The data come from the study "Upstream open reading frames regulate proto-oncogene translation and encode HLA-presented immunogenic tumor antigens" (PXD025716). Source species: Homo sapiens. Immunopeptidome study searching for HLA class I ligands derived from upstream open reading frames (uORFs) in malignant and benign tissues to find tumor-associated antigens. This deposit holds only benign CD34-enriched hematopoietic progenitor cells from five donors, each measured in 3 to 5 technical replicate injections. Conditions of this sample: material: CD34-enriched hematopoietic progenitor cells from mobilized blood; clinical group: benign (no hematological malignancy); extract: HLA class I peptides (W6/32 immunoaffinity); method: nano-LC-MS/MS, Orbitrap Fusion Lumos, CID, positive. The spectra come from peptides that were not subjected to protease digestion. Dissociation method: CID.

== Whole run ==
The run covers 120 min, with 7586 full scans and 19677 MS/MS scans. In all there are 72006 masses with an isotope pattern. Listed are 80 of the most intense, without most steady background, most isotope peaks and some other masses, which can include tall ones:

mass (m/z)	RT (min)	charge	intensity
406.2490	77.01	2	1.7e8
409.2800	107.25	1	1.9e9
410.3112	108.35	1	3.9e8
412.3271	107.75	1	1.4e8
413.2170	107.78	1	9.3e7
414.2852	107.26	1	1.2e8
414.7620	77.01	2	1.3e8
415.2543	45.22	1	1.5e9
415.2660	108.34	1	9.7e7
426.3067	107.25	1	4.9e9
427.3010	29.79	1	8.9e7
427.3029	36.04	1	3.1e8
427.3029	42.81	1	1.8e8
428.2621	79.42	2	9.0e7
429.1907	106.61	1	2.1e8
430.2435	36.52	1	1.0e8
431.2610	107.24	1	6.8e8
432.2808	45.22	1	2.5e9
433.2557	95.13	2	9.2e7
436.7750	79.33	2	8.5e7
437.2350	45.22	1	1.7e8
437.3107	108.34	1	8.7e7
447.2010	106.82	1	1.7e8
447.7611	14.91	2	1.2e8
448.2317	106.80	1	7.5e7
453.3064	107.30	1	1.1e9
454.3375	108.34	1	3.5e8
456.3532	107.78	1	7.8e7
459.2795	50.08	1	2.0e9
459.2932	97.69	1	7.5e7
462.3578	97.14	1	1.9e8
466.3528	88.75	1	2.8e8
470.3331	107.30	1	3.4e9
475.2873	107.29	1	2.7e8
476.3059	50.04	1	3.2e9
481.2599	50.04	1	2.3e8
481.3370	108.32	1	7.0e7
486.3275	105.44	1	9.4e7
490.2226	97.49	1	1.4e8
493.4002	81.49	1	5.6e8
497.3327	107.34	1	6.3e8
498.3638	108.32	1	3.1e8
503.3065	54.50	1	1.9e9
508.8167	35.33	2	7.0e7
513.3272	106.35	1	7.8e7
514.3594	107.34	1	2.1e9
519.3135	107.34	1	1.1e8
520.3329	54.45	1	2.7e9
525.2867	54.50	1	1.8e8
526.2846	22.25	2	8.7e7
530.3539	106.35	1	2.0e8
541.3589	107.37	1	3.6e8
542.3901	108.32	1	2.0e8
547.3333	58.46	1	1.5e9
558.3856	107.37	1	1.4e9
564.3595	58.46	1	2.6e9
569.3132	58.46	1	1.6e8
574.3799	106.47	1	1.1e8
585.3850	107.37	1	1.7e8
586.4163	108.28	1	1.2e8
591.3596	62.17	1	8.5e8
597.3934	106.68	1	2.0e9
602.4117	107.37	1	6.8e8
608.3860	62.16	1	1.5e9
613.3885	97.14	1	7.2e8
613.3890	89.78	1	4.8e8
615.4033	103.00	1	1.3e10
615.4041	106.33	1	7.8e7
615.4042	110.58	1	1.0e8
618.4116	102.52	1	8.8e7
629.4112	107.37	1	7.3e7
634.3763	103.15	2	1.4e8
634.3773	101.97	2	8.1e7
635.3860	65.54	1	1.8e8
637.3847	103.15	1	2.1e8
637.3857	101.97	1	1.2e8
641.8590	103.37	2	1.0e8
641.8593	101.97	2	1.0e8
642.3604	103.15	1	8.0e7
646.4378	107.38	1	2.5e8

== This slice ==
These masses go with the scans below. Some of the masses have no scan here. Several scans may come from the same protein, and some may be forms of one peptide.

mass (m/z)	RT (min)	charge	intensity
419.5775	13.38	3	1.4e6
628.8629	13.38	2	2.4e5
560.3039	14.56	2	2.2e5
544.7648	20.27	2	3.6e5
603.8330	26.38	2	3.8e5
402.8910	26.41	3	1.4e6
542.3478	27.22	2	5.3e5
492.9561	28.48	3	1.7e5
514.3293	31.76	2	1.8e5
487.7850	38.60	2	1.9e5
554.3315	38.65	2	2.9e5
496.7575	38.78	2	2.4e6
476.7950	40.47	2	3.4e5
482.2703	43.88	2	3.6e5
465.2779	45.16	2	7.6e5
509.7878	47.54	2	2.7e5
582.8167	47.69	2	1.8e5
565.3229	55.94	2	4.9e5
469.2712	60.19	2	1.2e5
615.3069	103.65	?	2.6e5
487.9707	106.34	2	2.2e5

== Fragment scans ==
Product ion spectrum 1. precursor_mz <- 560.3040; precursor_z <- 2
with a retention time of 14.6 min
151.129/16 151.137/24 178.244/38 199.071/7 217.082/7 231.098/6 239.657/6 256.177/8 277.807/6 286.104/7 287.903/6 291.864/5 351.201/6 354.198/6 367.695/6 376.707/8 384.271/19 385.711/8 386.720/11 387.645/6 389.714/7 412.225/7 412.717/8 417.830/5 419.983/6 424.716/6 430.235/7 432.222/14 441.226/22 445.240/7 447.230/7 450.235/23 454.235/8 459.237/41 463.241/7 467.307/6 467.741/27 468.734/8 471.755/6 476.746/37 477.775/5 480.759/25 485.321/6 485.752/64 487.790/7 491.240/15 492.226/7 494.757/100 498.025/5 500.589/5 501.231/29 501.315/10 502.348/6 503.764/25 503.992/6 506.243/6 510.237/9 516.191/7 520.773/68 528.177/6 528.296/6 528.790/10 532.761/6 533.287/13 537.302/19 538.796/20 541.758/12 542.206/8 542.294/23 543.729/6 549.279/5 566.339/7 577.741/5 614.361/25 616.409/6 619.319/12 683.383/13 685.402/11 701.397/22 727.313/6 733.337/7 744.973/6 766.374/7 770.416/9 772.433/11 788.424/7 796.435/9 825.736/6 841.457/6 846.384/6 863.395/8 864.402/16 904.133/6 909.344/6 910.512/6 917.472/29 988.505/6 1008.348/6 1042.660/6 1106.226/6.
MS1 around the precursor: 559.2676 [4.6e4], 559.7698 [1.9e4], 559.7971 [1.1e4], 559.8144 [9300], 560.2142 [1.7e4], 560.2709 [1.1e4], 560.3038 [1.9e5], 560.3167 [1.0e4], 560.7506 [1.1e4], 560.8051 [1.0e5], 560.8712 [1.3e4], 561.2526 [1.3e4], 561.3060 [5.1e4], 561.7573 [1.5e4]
Sequence: RVKTESSEAL
Assignment confidence: very high
Not ruled out: none
Protein: Microtubule-associated protein 1A (MAP1A, P78559)
Explained peaks: b2+ 256.177 | b6++ 351.201 | b3+ 384.271 | b7-H2O++ 385.711 | b8-H2O++ 450.235 | b8++ 459.237 | b4-H2O+ 467.307 | b4+ 485.321 | b9-H2O++ 485.752 | b9++ 494.757 | y5+ 506.243 | b5+ 614.361 | b6-H2O+ 683.383 | b6+ 701.397 | b7-H2O+ 770.416 | b7+ 788.424 | b8+ 917.472 | b9+ 988.505

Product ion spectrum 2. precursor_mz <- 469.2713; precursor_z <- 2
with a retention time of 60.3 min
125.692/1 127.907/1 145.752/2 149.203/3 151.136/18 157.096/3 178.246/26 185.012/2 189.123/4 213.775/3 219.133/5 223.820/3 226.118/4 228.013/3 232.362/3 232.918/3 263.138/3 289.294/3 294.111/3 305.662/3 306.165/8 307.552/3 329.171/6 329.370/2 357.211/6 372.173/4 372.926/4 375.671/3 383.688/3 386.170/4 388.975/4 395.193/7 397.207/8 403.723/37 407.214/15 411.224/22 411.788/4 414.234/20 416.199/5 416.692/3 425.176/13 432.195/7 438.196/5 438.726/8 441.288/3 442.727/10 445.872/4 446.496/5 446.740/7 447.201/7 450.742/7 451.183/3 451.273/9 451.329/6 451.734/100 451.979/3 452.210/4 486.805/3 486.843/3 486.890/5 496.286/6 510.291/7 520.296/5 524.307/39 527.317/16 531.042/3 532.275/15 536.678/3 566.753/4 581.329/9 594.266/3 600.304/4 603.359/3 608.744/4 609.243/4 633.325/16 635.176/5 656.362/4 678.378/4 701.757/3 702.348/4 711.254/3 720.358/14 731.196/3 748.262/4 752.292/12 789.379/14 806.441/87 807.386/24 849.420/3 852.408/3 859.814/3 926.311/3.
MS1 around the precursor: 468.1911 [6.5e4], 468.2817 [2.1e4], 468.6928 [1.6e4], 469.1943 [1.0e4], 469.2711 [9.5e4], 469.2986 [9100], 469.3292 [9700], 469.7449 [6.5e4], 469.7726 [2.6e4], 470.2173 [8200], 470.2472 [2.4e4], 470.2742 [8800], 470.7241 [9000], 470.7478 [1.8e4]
Sequence: LPAELGPQL
Assignment confidence: very high
Not ruled out: none
Protein: COMM domain-containing protein 8 (COMMD8, Q9NX08)
Explained peaks: y3+ 357.211 | y4-NH3+ 397.207 | b4+ 411.224 | y4+ 414.234 | y5-NH3+ 510.291 | b5+ 524.307 | y5+ 527.317 | b6+ 581.329 | y6+ 656.362 | b7+ 678.378 | b8+ 806.441

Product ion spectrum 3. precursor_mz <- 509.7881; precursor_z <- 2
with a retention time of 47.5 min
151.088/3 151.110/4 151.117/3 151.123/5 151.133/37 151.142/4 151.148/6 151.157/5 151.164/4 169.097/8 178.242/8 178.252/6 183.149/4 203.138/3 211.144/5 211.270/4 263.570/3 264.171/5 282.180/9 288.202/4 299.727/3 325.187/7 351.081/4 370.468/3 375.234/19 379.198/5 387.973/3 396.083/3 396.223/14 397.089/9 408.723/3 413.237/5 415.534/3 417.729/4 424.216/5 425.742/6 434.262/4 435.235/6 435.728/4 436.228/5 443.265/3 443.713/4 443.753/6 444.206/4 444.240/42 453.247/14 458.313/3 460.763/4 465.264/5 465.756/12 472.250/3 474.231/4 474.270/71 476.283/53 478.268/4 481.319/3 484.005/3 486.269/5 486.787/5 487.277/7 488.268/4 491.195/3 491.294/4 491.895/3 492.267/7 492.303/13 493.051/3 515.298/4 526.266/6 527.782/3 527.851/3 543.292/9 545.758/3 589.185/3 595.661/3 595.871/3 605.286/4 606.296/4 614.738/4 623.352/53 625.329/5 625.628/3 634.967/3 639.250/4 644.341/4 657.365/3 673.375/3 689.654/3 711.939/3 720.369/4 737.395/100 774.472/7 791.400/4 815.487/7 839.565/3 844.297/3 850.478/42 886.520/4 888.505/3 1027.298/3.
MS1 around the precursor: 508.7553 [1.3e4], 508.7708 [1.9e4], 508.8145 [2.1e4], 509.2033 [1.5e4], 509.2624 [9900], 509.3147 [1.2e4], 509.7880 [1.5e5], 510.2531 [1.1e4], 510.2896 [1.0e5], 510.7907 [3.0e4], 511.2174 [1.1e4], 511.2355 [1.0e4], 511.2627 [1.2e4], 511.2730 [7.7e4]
Sequence: APINFTSRL
Assignment confidence: very high
Not ruled out: none
Protein: DDB1- and CUL4-associated factor 1 (DCAF1, Q9Y4B6)
Explained peaks: b2-H2O+ 151.088 | b2+ 169.097 | internal PI-CO 183.149 | internal PI 211.144 | b3-H2O+ 264.171 | b3+ 282.180 | y2+ 288.202 | internal PIN 325.187 | y3+ 375.234 | b4-NH3+ 379.198 | b4+ 396.223 | y7++ 425.742 | b8-H2O++ 435.235 | b8-NH3++ 435.728 | b8++ 444.240 | y8-H2O++ 465.264 | y8-NH3++ 465.756 | y8++ 474.270 | y4+ 476.283 | a5+ 515.298 | b5-NH3+ 526.266 | b5+ 543.292 | y5+ 623.352 | b6+ 644.341 | y6-NH3+ 720.369 | y6+ 737.395 | y7+ 850.478

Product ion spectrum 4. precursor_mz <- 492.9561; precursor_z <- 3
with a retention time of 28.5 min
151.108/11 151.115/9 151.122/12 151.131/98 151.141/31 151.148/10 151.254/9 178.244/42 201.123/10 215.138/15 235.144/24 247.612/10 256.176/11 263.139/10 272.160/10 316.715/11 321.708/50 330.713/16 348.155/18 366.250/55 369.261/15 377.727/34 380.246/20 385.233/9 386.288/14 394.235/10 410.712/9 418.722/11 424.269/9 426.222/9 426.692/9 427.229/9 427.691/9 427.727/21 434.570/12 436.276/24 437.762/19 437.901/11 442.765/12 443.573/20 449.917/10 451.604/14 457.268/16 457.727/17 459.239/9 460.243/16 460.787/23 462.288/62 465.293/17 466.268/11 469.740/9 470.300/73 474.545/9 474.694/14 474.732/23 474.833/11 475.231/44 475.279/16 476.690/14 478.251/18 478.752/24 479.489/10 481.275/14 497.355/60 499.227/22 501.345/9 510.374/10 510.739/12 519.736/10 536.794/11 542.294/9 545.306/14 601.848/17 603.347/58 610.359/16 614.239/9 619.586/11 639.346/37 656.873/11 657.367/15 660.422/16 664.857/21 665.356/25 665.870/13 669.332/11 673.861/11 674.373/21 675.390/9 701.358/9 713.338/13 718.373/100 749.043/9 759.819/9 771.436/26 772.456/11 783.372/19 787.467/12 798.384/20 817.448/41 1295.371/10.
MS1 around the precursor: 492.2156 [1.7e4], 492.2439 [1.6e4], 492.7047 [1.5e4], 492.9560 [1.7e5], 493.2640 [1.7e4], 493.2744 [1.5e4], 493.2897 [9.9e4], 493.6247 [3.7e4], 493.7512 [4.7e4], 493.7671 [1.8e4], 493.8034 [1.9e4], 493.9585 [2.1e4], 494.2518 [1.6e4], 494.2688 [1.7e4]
Sequence: RVLKYVDTNLQK
Assignment confidence: very high
Not ruled out: none
Protein: Mortality factor 4-like protein 1 (MORF4L1, Q9UBU8)
Explained peaks: b2+ 256.176 | b5-H2O++ 321.708 | b5++ 330.713 | b3+ 369.261 | b6++ 380.246 | b7++ 437.762 | b4+ 497.355 | b9-NH3++ 536.794 | b9++ 545.306 | b10++ 601.848 | y5+ 603.347 | b11-H2O++ 656.873 | b11-NH3++ 657.367 | b5+ 660.422 | y6+ 718.373 | y7+ 817.448

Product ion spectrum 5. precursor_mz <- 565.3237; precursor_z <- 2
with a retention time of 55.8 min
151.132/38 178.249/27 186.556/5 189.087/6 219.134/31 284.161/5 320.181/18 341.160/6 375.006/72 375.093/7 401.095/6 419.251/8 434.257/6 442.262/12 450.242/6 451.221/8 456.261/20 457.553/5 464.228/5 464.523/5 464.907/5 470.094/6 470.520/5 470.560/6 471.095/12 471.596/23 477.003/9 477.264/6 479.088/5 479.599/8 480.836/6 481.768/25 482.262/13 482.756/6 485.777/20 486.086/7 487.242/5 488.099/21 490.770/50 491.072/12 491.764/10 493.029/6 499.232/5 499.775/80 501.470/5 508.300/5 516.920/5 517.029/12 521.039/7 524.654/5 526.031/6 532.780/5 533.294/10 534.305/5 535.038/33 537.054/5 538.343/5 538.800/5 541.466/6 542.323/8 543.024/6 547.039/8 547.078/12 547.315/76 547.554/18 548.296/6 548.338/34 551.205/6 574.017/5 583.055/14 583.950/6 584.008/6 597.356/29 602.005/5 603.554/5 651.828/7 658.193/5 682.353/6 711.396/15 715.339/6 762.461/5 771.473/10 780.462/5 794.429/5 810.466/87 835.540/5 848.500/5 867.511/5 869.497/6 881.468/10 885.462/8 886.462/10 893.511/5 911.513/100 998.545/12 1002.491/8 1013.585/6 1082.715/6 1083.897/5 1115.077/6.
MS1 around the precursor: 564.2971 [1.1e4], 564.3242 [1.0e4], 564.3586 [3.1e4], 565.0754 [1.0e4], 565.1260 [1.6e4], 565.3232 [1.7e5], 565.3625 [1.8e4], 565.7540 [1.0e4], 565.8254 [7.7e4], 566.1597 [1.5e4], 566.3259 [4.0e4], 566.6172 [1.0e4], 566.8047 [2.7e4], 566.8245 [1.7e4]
Sequence: MPRIVNVTSL
Assignment confidence: very high
Not ruled out: none
Protein: MAX gene-associated protein (MGA, Q8IWI9)
Explained peaks: y2+ 219.134 | y3+ 320.181 | y4+ 419.251 | b8++ 456.261 | b9-H2O++ 490.770 | b9++ 499.775 | y5+ 533.294 | b5+ 597.356 | b6+ 711.396 | b7+ 810.466 | b8-H2O+ 893.511 | b8+ 911.513 | b9+ 998.545

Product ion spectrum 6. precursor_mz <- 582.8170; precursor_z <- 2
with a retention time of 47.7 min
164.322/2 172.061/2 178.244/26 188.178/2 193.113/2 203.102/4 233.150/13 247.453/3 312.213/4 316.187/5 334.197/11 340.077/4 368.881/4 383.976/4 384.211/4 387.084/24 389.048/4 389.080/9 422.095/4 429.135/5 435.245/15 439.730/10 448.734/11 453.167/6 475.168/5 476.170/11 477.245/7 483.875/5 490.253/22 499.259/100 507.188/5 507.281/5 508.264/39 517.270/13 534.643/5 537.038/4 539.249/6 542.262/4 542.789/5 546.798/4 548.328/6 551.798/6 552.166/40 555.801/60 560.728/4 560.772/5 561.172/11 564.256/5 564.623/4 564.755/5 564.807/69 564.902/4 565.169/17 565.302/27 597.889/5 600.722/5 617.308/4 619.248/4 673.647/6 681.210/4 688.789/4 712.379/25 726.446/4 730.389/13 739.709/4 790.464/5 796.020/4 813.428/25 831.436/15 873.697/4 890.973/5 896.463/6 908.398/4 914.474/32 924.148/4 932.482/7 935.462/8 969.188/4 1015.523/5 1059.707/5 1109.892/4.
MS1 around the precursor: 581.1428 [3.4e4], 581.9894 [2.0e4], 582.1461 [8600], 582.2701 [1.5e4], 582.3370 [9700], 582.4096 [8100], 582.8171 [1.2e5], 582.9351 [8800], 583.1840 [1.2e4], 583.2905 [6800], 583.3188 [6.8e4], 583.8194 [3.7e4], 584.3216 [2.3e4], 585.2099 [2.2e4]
Sequence: EPRYALTTTL
Assignment confidence: very high
Not ruled out: none
Protein: MYG1 exonuclease (MYG1, Q9HB07)
Explained peaks: y2+ 233.150 | y3-H2O+ 316.187 | y3+ 334.197 | y4+ 435.245 | b9-H2O++ 508.264 | b9++ 517.270 | y5+ 548.328 | b5+ 617.308 | b6-H2O+ 712.379 | b6+ 730.389 | b7-H2O+ 813.428 | b7+ 831.436 | b8-H2O+ 914.474 | b8+ 932.482 | b9-H2O+ 1015.523

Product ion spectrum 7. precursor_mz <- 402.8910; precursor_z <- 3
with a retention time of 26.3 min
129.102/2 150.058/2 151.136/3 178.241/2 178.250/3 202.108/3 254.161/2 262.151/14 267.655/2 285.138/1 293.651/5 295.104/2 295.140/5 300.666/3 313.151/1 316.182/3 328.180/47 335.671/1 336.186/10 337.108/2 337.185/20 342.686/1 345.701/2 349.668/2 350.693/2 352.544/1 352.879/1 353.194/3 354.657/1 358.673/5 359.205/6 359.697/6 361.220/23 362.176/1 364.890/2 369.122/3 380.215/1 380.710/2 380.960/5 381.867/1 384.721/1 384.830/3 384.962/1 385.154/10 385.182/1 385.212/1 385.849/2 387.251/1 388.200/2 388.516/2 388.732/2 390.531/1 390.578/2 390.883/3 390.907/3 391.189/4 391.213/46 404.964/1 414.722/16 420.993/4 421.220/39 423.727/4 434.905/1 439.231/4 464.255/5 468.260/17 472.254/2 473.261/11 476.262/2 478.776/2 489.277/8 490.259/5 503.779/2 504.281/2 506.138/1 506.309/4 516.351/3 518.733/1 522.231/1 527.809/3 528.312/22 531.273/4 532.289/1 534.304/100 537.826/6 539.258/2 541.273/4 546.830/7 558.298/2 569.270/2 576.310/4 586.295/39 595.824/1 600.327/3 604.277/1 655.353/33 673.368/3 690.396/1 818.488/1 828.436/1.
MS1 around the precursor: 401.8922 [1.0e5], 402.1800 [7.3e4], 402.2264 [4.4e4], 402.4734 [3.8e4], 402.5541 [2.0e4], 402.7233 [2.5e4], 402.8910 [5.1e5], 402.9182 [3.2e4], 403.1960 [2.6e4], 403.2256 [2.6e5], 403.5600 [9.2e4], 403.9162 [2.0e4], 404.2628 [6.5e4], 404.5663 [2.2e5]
Sequence: RTYLPSQVSR
Assignment confidence: very high
Not ruled out: none
Protein: Coatomer subunit beta' (COPB2, P35606)
Explained peaks: b3-H2O++ 202.108 | y2+ 262.151 | b4++ 267.655 | internal PSQ-H2O 295.140 | internal PSQ 313.151 | b5++ 316.182 | y6-H2O++ 328.180 | y6++ 337.185 | b6-H2O++ 350.693 | b6++ 359.697 | y3+ 361.220 | y7-H2O++ 384.721 | y7-NH3++ 385.212 | b7-H2O++ 414.722 | b3+ 421.220 | b7++ 423.727 | b8-H2O++ 464.255 | y4-NH3+ 472.254 | b8++ 473.261 | y4+ 489.277 | a4+ 506.309 | b4+ 534.304 | y5-H2O+ 558.298 | y5+ 576.310 | y6-H2O+ 655.353 | y6+ 673.368 | b7-H2O+ 828.436

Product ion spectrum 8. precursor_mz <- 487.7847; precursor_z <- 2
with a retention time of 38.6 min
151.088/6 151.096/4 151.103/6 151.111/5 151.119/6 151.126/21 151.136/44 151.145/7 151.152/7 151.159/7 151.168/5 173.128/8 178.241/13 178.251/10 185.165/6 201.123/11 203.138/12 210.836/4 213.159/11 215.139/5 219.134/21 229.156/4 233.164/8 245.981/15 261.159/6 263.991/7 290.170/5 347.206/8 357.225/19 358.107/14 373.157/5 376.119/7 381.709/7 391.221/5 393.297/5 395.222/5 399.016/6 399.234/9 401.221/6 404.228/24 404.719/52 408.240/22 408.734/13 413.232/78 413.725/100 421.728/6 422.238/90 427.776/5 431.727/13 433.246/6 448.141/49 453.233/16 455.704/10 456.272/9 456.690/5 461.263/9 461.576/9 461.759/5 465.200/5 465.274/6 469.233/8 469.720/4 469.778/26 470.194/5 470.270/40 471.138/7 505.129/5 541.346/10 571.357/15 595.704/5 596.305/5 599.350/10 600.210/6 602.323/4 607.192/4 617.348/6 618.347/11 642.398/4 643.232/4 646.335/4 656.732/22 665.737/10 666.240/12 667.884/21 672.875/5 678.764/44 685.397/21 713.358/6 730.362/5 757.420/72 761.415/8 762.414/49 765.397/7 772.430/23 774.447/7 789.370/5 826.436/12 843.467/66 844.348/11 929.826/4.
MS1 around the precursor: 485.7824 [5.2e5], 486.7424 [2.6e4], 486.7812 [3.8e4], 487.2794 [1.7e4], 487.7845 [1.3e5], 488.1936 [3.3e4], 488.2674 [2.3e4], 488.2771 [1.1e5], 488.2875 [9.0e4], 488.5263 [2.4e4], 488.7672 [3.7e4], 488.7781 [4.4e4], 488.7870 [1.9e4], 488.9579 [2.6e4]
Sequence: SLRLTNSAL
Assignment confidence: very high
Not ruled out: none
Protein: Retrotransposon Gag-like protein 6 (RTL6, Q6ICC9)
Explained peaks: a2+ 173.128 | b2+ 201.123 | y2+ 203.138 | y3+ 290.170 | b3+ 357.225 | b8-H2O++ 413.232 | b8-NH3++ 413.725 | b8++ 422.238 | b5+ 571.357 | y6+ 618.347 | b6+ 685.397 | y7-NH3+ 757.420 | b7+ 772.430 | y7+ 774.447 | b8-NH3+ 826.436 | b8+ 843.467

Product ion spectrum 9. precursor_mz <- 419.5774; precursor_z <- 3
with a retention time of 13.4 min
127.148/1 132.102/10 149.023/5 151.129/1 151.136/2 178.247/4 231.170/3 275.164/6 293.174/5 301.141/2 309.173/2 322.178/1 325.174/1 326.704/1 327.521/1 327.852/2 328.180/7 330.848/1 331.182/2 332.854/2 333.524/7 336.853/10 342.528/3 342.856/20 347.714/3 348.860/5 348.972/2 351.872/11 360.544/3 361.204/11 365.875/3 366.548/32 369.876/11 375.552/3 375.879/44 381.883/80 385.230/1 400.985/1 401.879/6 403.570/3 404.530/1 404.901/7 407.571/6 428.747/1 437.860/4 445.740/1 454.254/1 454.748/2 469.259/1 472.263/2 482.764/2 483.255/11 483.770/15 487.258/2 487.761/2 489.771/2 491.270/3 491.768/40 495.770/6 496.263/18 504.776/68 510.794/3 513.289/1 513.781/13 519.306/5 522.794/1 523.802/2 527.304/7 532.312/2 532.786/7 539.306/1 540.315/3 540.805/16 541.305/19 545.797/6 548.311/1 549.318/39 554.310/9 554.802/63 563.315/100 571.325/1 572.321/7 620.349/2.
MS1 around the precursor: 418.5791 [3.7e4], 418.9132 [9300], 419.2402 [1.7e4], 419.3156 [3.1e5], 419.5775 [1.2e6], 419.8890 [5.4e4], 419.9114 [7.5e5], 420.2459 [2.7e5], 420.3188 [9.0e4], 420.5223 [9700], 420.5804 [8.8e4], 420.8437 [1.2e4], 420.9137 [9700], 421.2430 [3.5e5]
Sequence: APRRGRGSSTVL
Assignment confidence: high
Not ruled out: none
Protein: Transmembrane protein 80 (TMEM80, Q96HE8)
Explained peaks: y1+ 132.102 | y2+ 231.170 | b6++ 347.714 | b9-H2O++ 454.254 | b9-NH3++ 454.748 | b10-H2O++ 504.776 | b10++ 513.781 | b11-H2O++ 554.310 | b11-NH3++ 554.802 | b11++ 563.315

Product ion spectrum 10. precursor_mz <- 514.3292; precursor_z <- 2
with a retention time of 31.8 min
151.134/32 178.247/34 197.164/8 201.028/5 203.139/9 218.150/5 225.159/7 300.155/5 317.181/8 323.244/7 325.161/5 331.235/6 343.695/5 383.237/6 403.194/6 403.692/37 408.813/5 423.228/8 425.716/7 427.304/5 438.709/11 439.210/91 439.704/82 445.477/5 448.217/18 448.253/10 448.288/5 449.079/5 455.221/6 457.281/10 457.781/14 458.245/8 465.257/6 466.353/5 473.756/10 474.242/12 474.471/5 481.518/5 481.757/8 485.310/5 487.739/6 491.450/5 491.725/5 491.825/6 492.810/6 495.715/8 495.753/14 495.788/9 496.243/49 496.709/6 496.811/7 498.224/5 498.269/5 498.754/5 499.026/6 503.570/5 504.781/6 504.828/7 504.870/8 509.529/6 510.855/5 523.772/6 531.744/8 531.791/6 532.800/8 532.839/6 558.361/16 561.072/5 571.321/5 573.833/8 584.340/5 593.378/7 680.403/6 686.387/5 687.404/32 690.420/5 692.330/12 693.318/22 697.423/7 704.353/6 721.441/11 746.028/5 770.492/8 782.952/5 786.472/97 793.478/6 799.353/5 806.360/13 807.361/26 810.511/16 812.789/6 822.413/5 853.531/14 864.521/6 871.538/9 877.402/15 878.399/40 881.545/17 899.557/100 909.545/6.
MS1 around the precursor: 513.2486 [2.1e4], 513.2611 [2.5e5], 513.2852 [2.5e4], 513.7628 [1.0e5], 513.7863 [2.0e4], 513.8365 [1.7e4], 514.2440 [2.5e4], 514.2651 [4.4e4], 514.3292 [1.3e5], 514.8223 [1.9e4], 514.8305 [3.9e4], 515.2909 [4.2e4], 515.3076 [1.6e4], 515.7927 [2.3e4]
Sequence: KLVENILAK
Assignment confidence: very high
Not ruled out: none
Protein: Phosphatidylinositol 3,4,5-trisphosphate-dependent Rac exchanger 1 protein (PREX1, Q8TCU6)
Explained peaks: y2+ 218.150 | b2-NH3+ 225.159 | b3-H2O+ 323.244 | y3+ 331.235 | y5+ 558.361 | b5+ 584.340 | b6-NH3+ 680.403 | y6+ 687.404 | b6+ 697.423 | y7+ 786.472 | b7-NH3+ 793.478 | b7+ 810.511 | b8-NH3+ 864.521 | b8+ 881.545 | y8+ 899.557

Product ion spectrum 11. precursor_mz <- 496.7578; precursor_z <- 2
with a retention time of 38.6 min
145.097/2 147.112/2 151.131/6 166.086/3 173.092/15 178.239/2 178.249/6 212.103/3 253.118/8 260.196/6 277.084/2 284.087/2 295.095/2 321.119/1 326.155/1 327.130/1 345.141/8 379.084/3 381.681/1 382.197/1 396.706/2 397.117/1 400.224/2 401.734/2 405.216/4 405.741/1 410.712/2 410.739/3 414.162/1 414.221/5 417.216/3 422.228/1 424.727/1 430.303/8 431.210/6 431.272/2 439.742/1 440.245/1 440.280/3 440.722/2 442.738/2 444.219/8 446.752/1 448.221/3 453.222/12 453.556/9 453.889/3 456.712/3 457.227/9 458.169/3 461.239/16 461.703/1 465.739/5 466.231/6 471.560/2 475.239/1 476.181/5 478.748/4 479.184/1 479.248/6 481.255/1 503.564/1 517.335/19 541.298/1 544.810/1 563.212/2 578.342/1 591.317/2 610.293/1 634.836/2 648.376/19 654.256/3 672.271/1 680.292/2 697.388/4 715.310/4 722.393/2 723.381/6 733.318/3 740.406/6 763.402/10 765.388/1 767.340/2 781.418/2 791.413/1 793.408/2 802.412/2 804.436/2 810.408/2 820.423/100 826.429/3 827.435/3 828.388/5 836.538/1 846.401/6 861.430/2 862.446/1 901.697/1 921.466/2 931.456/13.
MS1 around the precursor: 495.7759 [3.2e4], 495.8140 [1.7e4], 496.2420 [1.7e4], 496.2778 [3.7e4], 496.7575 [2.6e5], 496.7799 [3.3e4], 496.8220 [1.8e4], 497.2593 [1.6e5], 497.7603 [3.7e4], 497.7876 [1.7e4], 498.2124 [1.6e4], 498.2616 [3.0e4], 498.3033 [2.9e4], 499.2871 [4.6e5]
Sequence: ATGDMSGLLK
Assignment confidence: very high
Not ruled out: none
Protein: Angio-associated migratory cell protein (AAMP, Q13685)
Explained peaks: a2+ 145.097 | y1+ 147.112 | b2+ 173.092 | b3-H2O+ 212.103 | y2+ 260.196 | b4-H2O+ 327.130 | b4+ 345.141 | y8++ 410.712 | y4+ 430.303 | b5-H2O+ 458.169 | y9++ 461.239 | b5+ 476.181 | y5+ 517.335 | b6+ 563.212 | y6+ 648.376 | b8-H2O+ 715.310 | b8+ 733.318 | y7+ 763.402 | y8-H2O+ 802.412 | y8+ 820.423 | b9-H2O+ 828.388 | b9+ 846.401 | y9+ 921.466

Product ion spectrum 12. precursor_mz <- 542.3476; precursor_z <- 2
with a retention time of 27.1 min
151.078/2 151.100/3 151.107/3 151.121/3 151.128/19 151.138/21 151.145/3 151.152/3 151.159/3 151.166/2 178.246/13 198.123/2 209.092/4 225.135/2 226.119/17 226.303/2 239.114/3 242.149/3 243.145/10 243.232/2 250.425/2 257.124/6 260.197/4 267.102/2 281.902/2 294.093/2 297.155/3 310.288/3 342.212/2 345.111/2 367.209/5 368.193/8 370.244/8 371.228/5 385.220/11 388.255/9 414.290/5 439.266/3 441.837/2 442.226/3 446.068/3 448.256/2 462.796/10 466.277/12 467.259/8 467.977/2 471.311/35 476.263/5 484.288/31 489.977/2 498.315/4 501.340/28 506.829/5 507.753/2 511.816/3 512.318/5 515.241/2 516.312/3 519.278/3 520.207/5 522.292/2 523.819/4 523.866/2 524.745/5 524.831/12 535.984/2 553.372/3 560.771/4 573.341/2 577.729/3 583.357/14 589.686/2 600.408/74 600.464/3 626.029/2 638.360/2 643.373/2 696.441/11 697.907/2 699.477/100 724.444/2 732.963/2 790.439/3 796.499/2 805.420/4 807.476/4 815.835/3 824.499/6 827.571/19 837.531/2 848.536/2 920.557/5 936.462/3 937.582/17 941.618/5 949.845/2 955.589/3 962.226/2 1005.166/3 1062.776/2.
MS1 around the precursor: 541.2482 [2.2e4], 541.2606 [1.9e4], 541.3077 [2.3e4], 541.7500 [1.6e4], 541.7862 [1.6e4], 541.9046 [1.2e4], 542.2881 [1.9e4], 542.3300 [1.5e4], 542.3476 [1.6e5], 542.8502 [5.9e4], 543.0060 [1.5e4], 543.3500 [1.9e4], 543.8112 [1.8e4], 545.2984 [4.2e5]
Sequence: AANKVVLQLK
Assignment confidence: very high
Not ruled out: none
Protein: COMM domain-containing protein 8 (COMMD8, Q9NX08)
Explained peaks: b3-H2O+ 239.114 | internal LQ 242.149 | internal NK 243.145 | b3+ 257.124 | y2+ 260.197 | internal NKV 342.212 | b4-H2O+ 367.209 | b4-NH3+ 368.193 | y3-H2O+ 370.244 | y3-NH3+ 371.228 | b4+ 385.220 | y3+ 388.255 | y7++ 414.290 | y8-NH3++ 462.796 | b5-H2O+ 466.277 | b5-NH3+ 467.259 | y8++ 471.311 | b5+ 484.288 | y9-NH3++ 498.315 | y4+ 501.340 | y9++ 506.829 | b6+ 583.357 | y5+ 600.408 | b7+ 696.441 | y6+ 699.477 | a8+ 796.499 | b8-NH3+ 807.476 | b8+ 824.499 | y7+ 827.571 | b9-NH3+ 920.557 | b9+ 937.582 | y8+ 941.618

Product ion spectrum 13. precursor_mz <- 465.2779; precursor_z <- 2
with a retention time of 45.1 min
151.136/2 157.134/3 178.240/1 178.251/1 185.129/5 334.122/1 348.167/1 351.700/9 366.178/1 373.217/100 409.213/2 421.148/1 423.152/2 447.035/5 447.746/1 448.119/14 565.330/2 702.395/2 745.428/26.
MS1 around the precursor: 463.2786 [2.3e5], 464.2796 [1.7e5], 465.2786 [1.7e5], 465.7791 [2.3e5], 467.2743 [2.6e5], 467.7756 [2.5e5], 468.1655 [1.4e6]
Sequence: ALPALVMSK
Assignment confidence: low
Not ruled out: none
Protein: Large ribosomal subunit protein uL4 (RPL4, P36578), if the peptide is right
Explained peaks: a2+ 157.134 | b2+ 185.129 | y7++ 373.217 | y7+ 745.428

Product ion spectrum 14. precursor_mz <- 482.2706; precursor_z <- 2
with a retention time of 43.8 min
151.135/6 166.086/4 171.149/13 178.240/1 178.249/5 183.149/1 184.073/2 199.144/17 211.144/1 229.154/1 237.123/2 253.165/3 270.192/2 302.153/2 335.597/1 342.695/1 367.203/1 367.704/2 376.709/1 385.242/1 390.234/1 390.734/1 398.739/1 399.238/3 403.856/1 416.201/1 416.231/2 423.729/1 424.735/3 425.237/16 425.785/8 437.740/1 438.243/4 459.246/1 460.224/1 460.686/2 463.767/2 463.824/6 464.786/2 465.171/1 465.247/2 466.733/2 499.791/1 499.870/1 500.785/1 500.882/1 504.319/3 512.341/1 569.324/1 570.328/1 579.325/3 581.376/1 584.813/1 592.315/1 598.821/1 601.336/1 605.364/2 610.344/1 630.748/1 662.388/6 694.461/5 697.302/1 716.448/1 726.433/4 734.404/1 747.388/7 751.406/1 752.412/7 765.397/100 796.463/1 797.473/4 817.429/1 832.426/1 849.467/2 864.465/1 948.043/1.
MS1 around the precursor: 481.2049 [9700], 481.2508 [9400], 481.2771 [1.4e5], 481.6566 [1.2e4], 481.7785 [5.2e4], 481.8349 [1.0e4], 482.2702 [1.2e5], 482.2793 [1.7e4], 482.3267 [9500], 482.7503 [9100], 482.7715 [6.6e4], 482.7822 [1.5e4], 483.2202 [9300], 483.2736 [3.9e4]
Sequence: VVCGTPLFK
Assignment confidence: very high
Not ruled out: none
Protein: Methionine-R-sulfoxide reductase B3 (MSRB3, Q8IXL7)
Explained peaks: a2+ 171.149 | internal PL-CO 183.149 | b2+ 199.144 | internal PL 211.144 | b3+ 302.153 | y3-NH3+ 390.234 | y8-H2O++ 423.729 | b5+ 460.224 | y4+ 504.319 | y5+ 605.364 | y6+ 662.388 | y7-H2O+ 747.388 | y7+ 765.397 | b8+ 817.429 | y8+ 864.465

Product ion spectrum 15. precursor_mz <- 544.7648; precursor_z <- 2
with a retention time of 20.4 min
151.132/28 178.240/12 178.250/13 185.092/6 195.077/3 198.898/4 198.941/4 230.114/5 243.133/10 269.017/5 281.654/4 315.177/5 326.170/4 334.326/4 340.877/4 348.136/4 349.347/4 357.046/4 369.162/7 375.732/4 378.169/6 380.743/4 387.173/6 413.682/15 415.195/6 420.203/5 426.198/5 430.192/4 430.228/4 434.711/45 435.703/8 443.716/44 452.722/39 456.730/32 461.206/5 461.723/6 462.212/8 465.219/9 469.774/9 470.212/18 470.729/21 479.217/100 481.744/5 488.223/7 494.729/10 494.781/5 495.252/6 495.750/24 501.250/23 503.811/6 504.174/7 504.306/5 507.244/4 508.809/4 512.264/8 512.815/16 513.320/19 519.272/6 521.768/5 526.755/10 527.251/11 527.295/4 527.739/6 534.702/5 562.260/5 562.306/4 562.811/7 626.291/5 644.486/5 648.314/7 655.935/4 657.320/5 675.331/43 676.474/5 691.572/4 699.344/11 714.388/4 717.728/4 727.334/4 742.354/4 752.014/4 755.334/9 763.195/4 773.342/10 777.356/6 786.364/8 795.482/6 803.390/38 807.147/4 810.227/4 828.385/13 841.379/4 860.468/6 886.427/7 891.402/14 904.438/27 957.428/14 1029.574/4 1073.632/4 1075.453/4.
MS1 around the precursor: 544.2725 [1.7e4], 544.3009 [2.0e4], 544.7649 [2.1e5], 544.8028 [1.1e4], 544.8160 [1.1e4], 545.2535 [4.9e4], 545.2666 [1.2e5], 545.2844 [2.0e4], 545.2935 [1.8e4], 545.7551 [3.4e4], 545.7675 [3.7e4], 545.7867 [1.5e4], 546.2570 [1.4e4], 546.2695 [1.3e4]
Sequence: SPTQEREEL
Assignment confidence: very high
Not ruled out: none
Protein: Serine/threonine-protein phosphatase 2A 56 kDa regulatory subunit delta isoform (PPP2R5D, Q14738)
Explained peaks: b2+ 185.092 | y2-H2O+ 243.133 | internal ERE 415.195 | y7-H2O++ 443.716 | y7++ 452.722 | b8-H2O++ 470.212 | b8++ 479.217 | y8++ 501.250 | y5-H2O+ 657.320 | y5+ 675.331 | b6+ 699.344 | y6-NH3+ 786.364 | y6+ 803.390 | b7+ 828.385 | y7-H2O+ 886.427 | y7+ 904.438 | b8+ 957.428
Probably mixed in: TPNEERNVM, 2+, precursor 545.25. Ions: y4+ 519.272 | y5+ 648.314 | b6+ 727.334 | y6+ 777.356 | b7+ 841.379 | y7+ 891.402

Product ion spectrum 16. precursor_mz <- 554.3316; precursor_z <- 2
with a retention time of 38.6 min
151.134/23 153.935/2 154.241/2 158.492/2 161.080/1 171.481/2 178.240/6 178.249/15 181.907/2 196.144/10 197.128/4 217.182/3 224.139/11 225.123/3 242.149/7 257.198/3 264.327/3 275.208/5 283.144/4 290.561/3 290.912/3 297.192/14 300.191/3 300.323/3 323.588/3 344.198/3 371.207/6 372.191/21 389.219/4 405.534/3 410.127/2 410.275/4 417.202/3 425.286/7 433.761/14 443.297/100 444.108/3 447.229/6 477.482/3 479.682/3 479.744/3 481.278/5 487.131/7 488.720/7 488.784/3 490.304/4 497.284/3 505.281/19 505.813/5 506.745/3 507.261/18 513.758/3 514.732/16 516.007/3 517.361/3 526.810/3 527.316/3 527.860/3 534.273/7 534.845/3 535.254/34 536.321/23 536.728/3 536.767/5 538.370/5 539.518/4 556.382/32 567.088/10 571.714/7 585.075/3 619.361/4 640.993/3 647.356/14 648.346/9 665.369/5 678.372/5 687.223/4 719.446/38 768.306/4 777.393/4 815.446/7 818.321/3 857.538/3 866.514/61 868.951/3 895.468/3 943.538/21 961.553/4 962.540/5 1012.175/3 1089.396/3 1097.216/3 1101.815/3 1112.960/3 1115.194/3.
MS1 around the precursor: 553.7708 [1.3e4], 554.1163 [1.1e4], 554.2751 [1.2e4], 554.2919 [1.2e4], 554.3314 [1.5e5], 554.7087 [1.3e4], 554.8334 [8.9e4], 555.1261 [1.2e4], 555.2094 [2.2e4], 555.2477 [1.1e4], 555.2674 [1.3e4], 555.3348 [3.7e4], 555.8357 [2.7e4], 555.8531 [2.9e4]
Sequence: QLFYLPAKK
Assignment confidence: very high
Not ruled out: none
Protein: Mortality factor 4-like protein 1 (MORF4L1, Q9UBU8)
Explained peaks: b2-H2O+ 224.139 | b2-NH3+ 225.123 | b2+ 242.149 | y2-H2O+ 257.198 | y2+ 275.208 | internal PAK 297.192 | b3-H2O+ 371.207 | b3-NH3+ 372.191 | b3+ 389.219 | internal LPAK 410.275 | y4-H2O+ 425.286 | y7++ 433.761 | y4+ 443.297 | b8++ 481.278 | y8++ 490.304 | b4-H2O+ 534.273 | b4-NH3+ 535.254 | y5+ 556.382 | b5-H2O+ 647.356 | b5-NH3+ 648.346 | b5+ 665.369 | y6+ 719.446 | b7-H2O+ 815.446 | y7+ 866.514 | b8-H2O+ 943.538 | b8+ 961.553

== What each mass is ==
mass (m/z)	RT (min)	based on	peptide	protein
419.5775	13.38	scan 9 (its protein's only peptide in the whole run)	APRRGRGSSTVL	TMEM80 (rests on one peptide)
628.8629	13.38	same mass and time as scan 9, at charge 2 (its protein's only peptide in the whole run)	APRRGRGSSTVL	TMEM80 (rests on one peptide)
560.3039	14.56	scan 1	RVKTESSEAL	MAP1A
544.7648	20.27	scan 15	SPTQEREEL	PPP2R5D
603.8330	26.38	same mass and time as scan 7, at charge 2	RTYLPSQVSR	COPB2
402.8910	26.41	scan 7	RTYLPSQVSR	COPB2
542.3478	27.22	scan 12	AANKVVLQLK	COMMD8
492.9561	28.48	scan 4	RVLKYVDTNLQK	MORF4L1
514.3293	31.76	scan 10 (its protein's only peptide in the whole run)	KLVENILAK	PREX1 (rests on one peptide)
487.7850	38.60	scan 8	SLRLTNSAL	RTL6
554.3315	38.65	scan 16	QLFYLPAKK	MORF4L1
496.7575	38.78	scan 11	ATGDMSGLLK	AAMP
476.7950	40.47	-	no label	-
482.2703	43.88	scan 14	VVCGTPLFK	MSRB3
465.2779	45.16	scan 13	ALPALVMSK (uncertain)	RPL4, if the peptide is right
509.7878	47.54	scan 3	APINFTSRL	DCAF1
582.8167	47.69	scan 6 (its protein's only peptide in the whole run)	EPRYALTTTL	MYG1 (rests on one peptide)
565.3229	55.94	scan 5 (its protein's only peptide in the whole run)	MPRIVNVTSL	MGA (rests on one peptide)
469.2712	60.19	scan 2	LPAELGPQL	COMMD8
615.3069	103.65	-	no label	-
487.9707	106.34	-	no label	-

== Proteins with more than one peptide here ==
- Scans 2 and 12: 2 peptides of COMM domain-containing protein 8 (COMMD8, Q9NX08). These scans cover residues 15-23 and 174-183 of its 183 residues.
- Scans 4 and 16: 2 peptides of Mortality factor 4-like protein 1 (MORF4L1, Q9UBU8). These scans cover residues 100-111 and 219-227 of its 362 residues.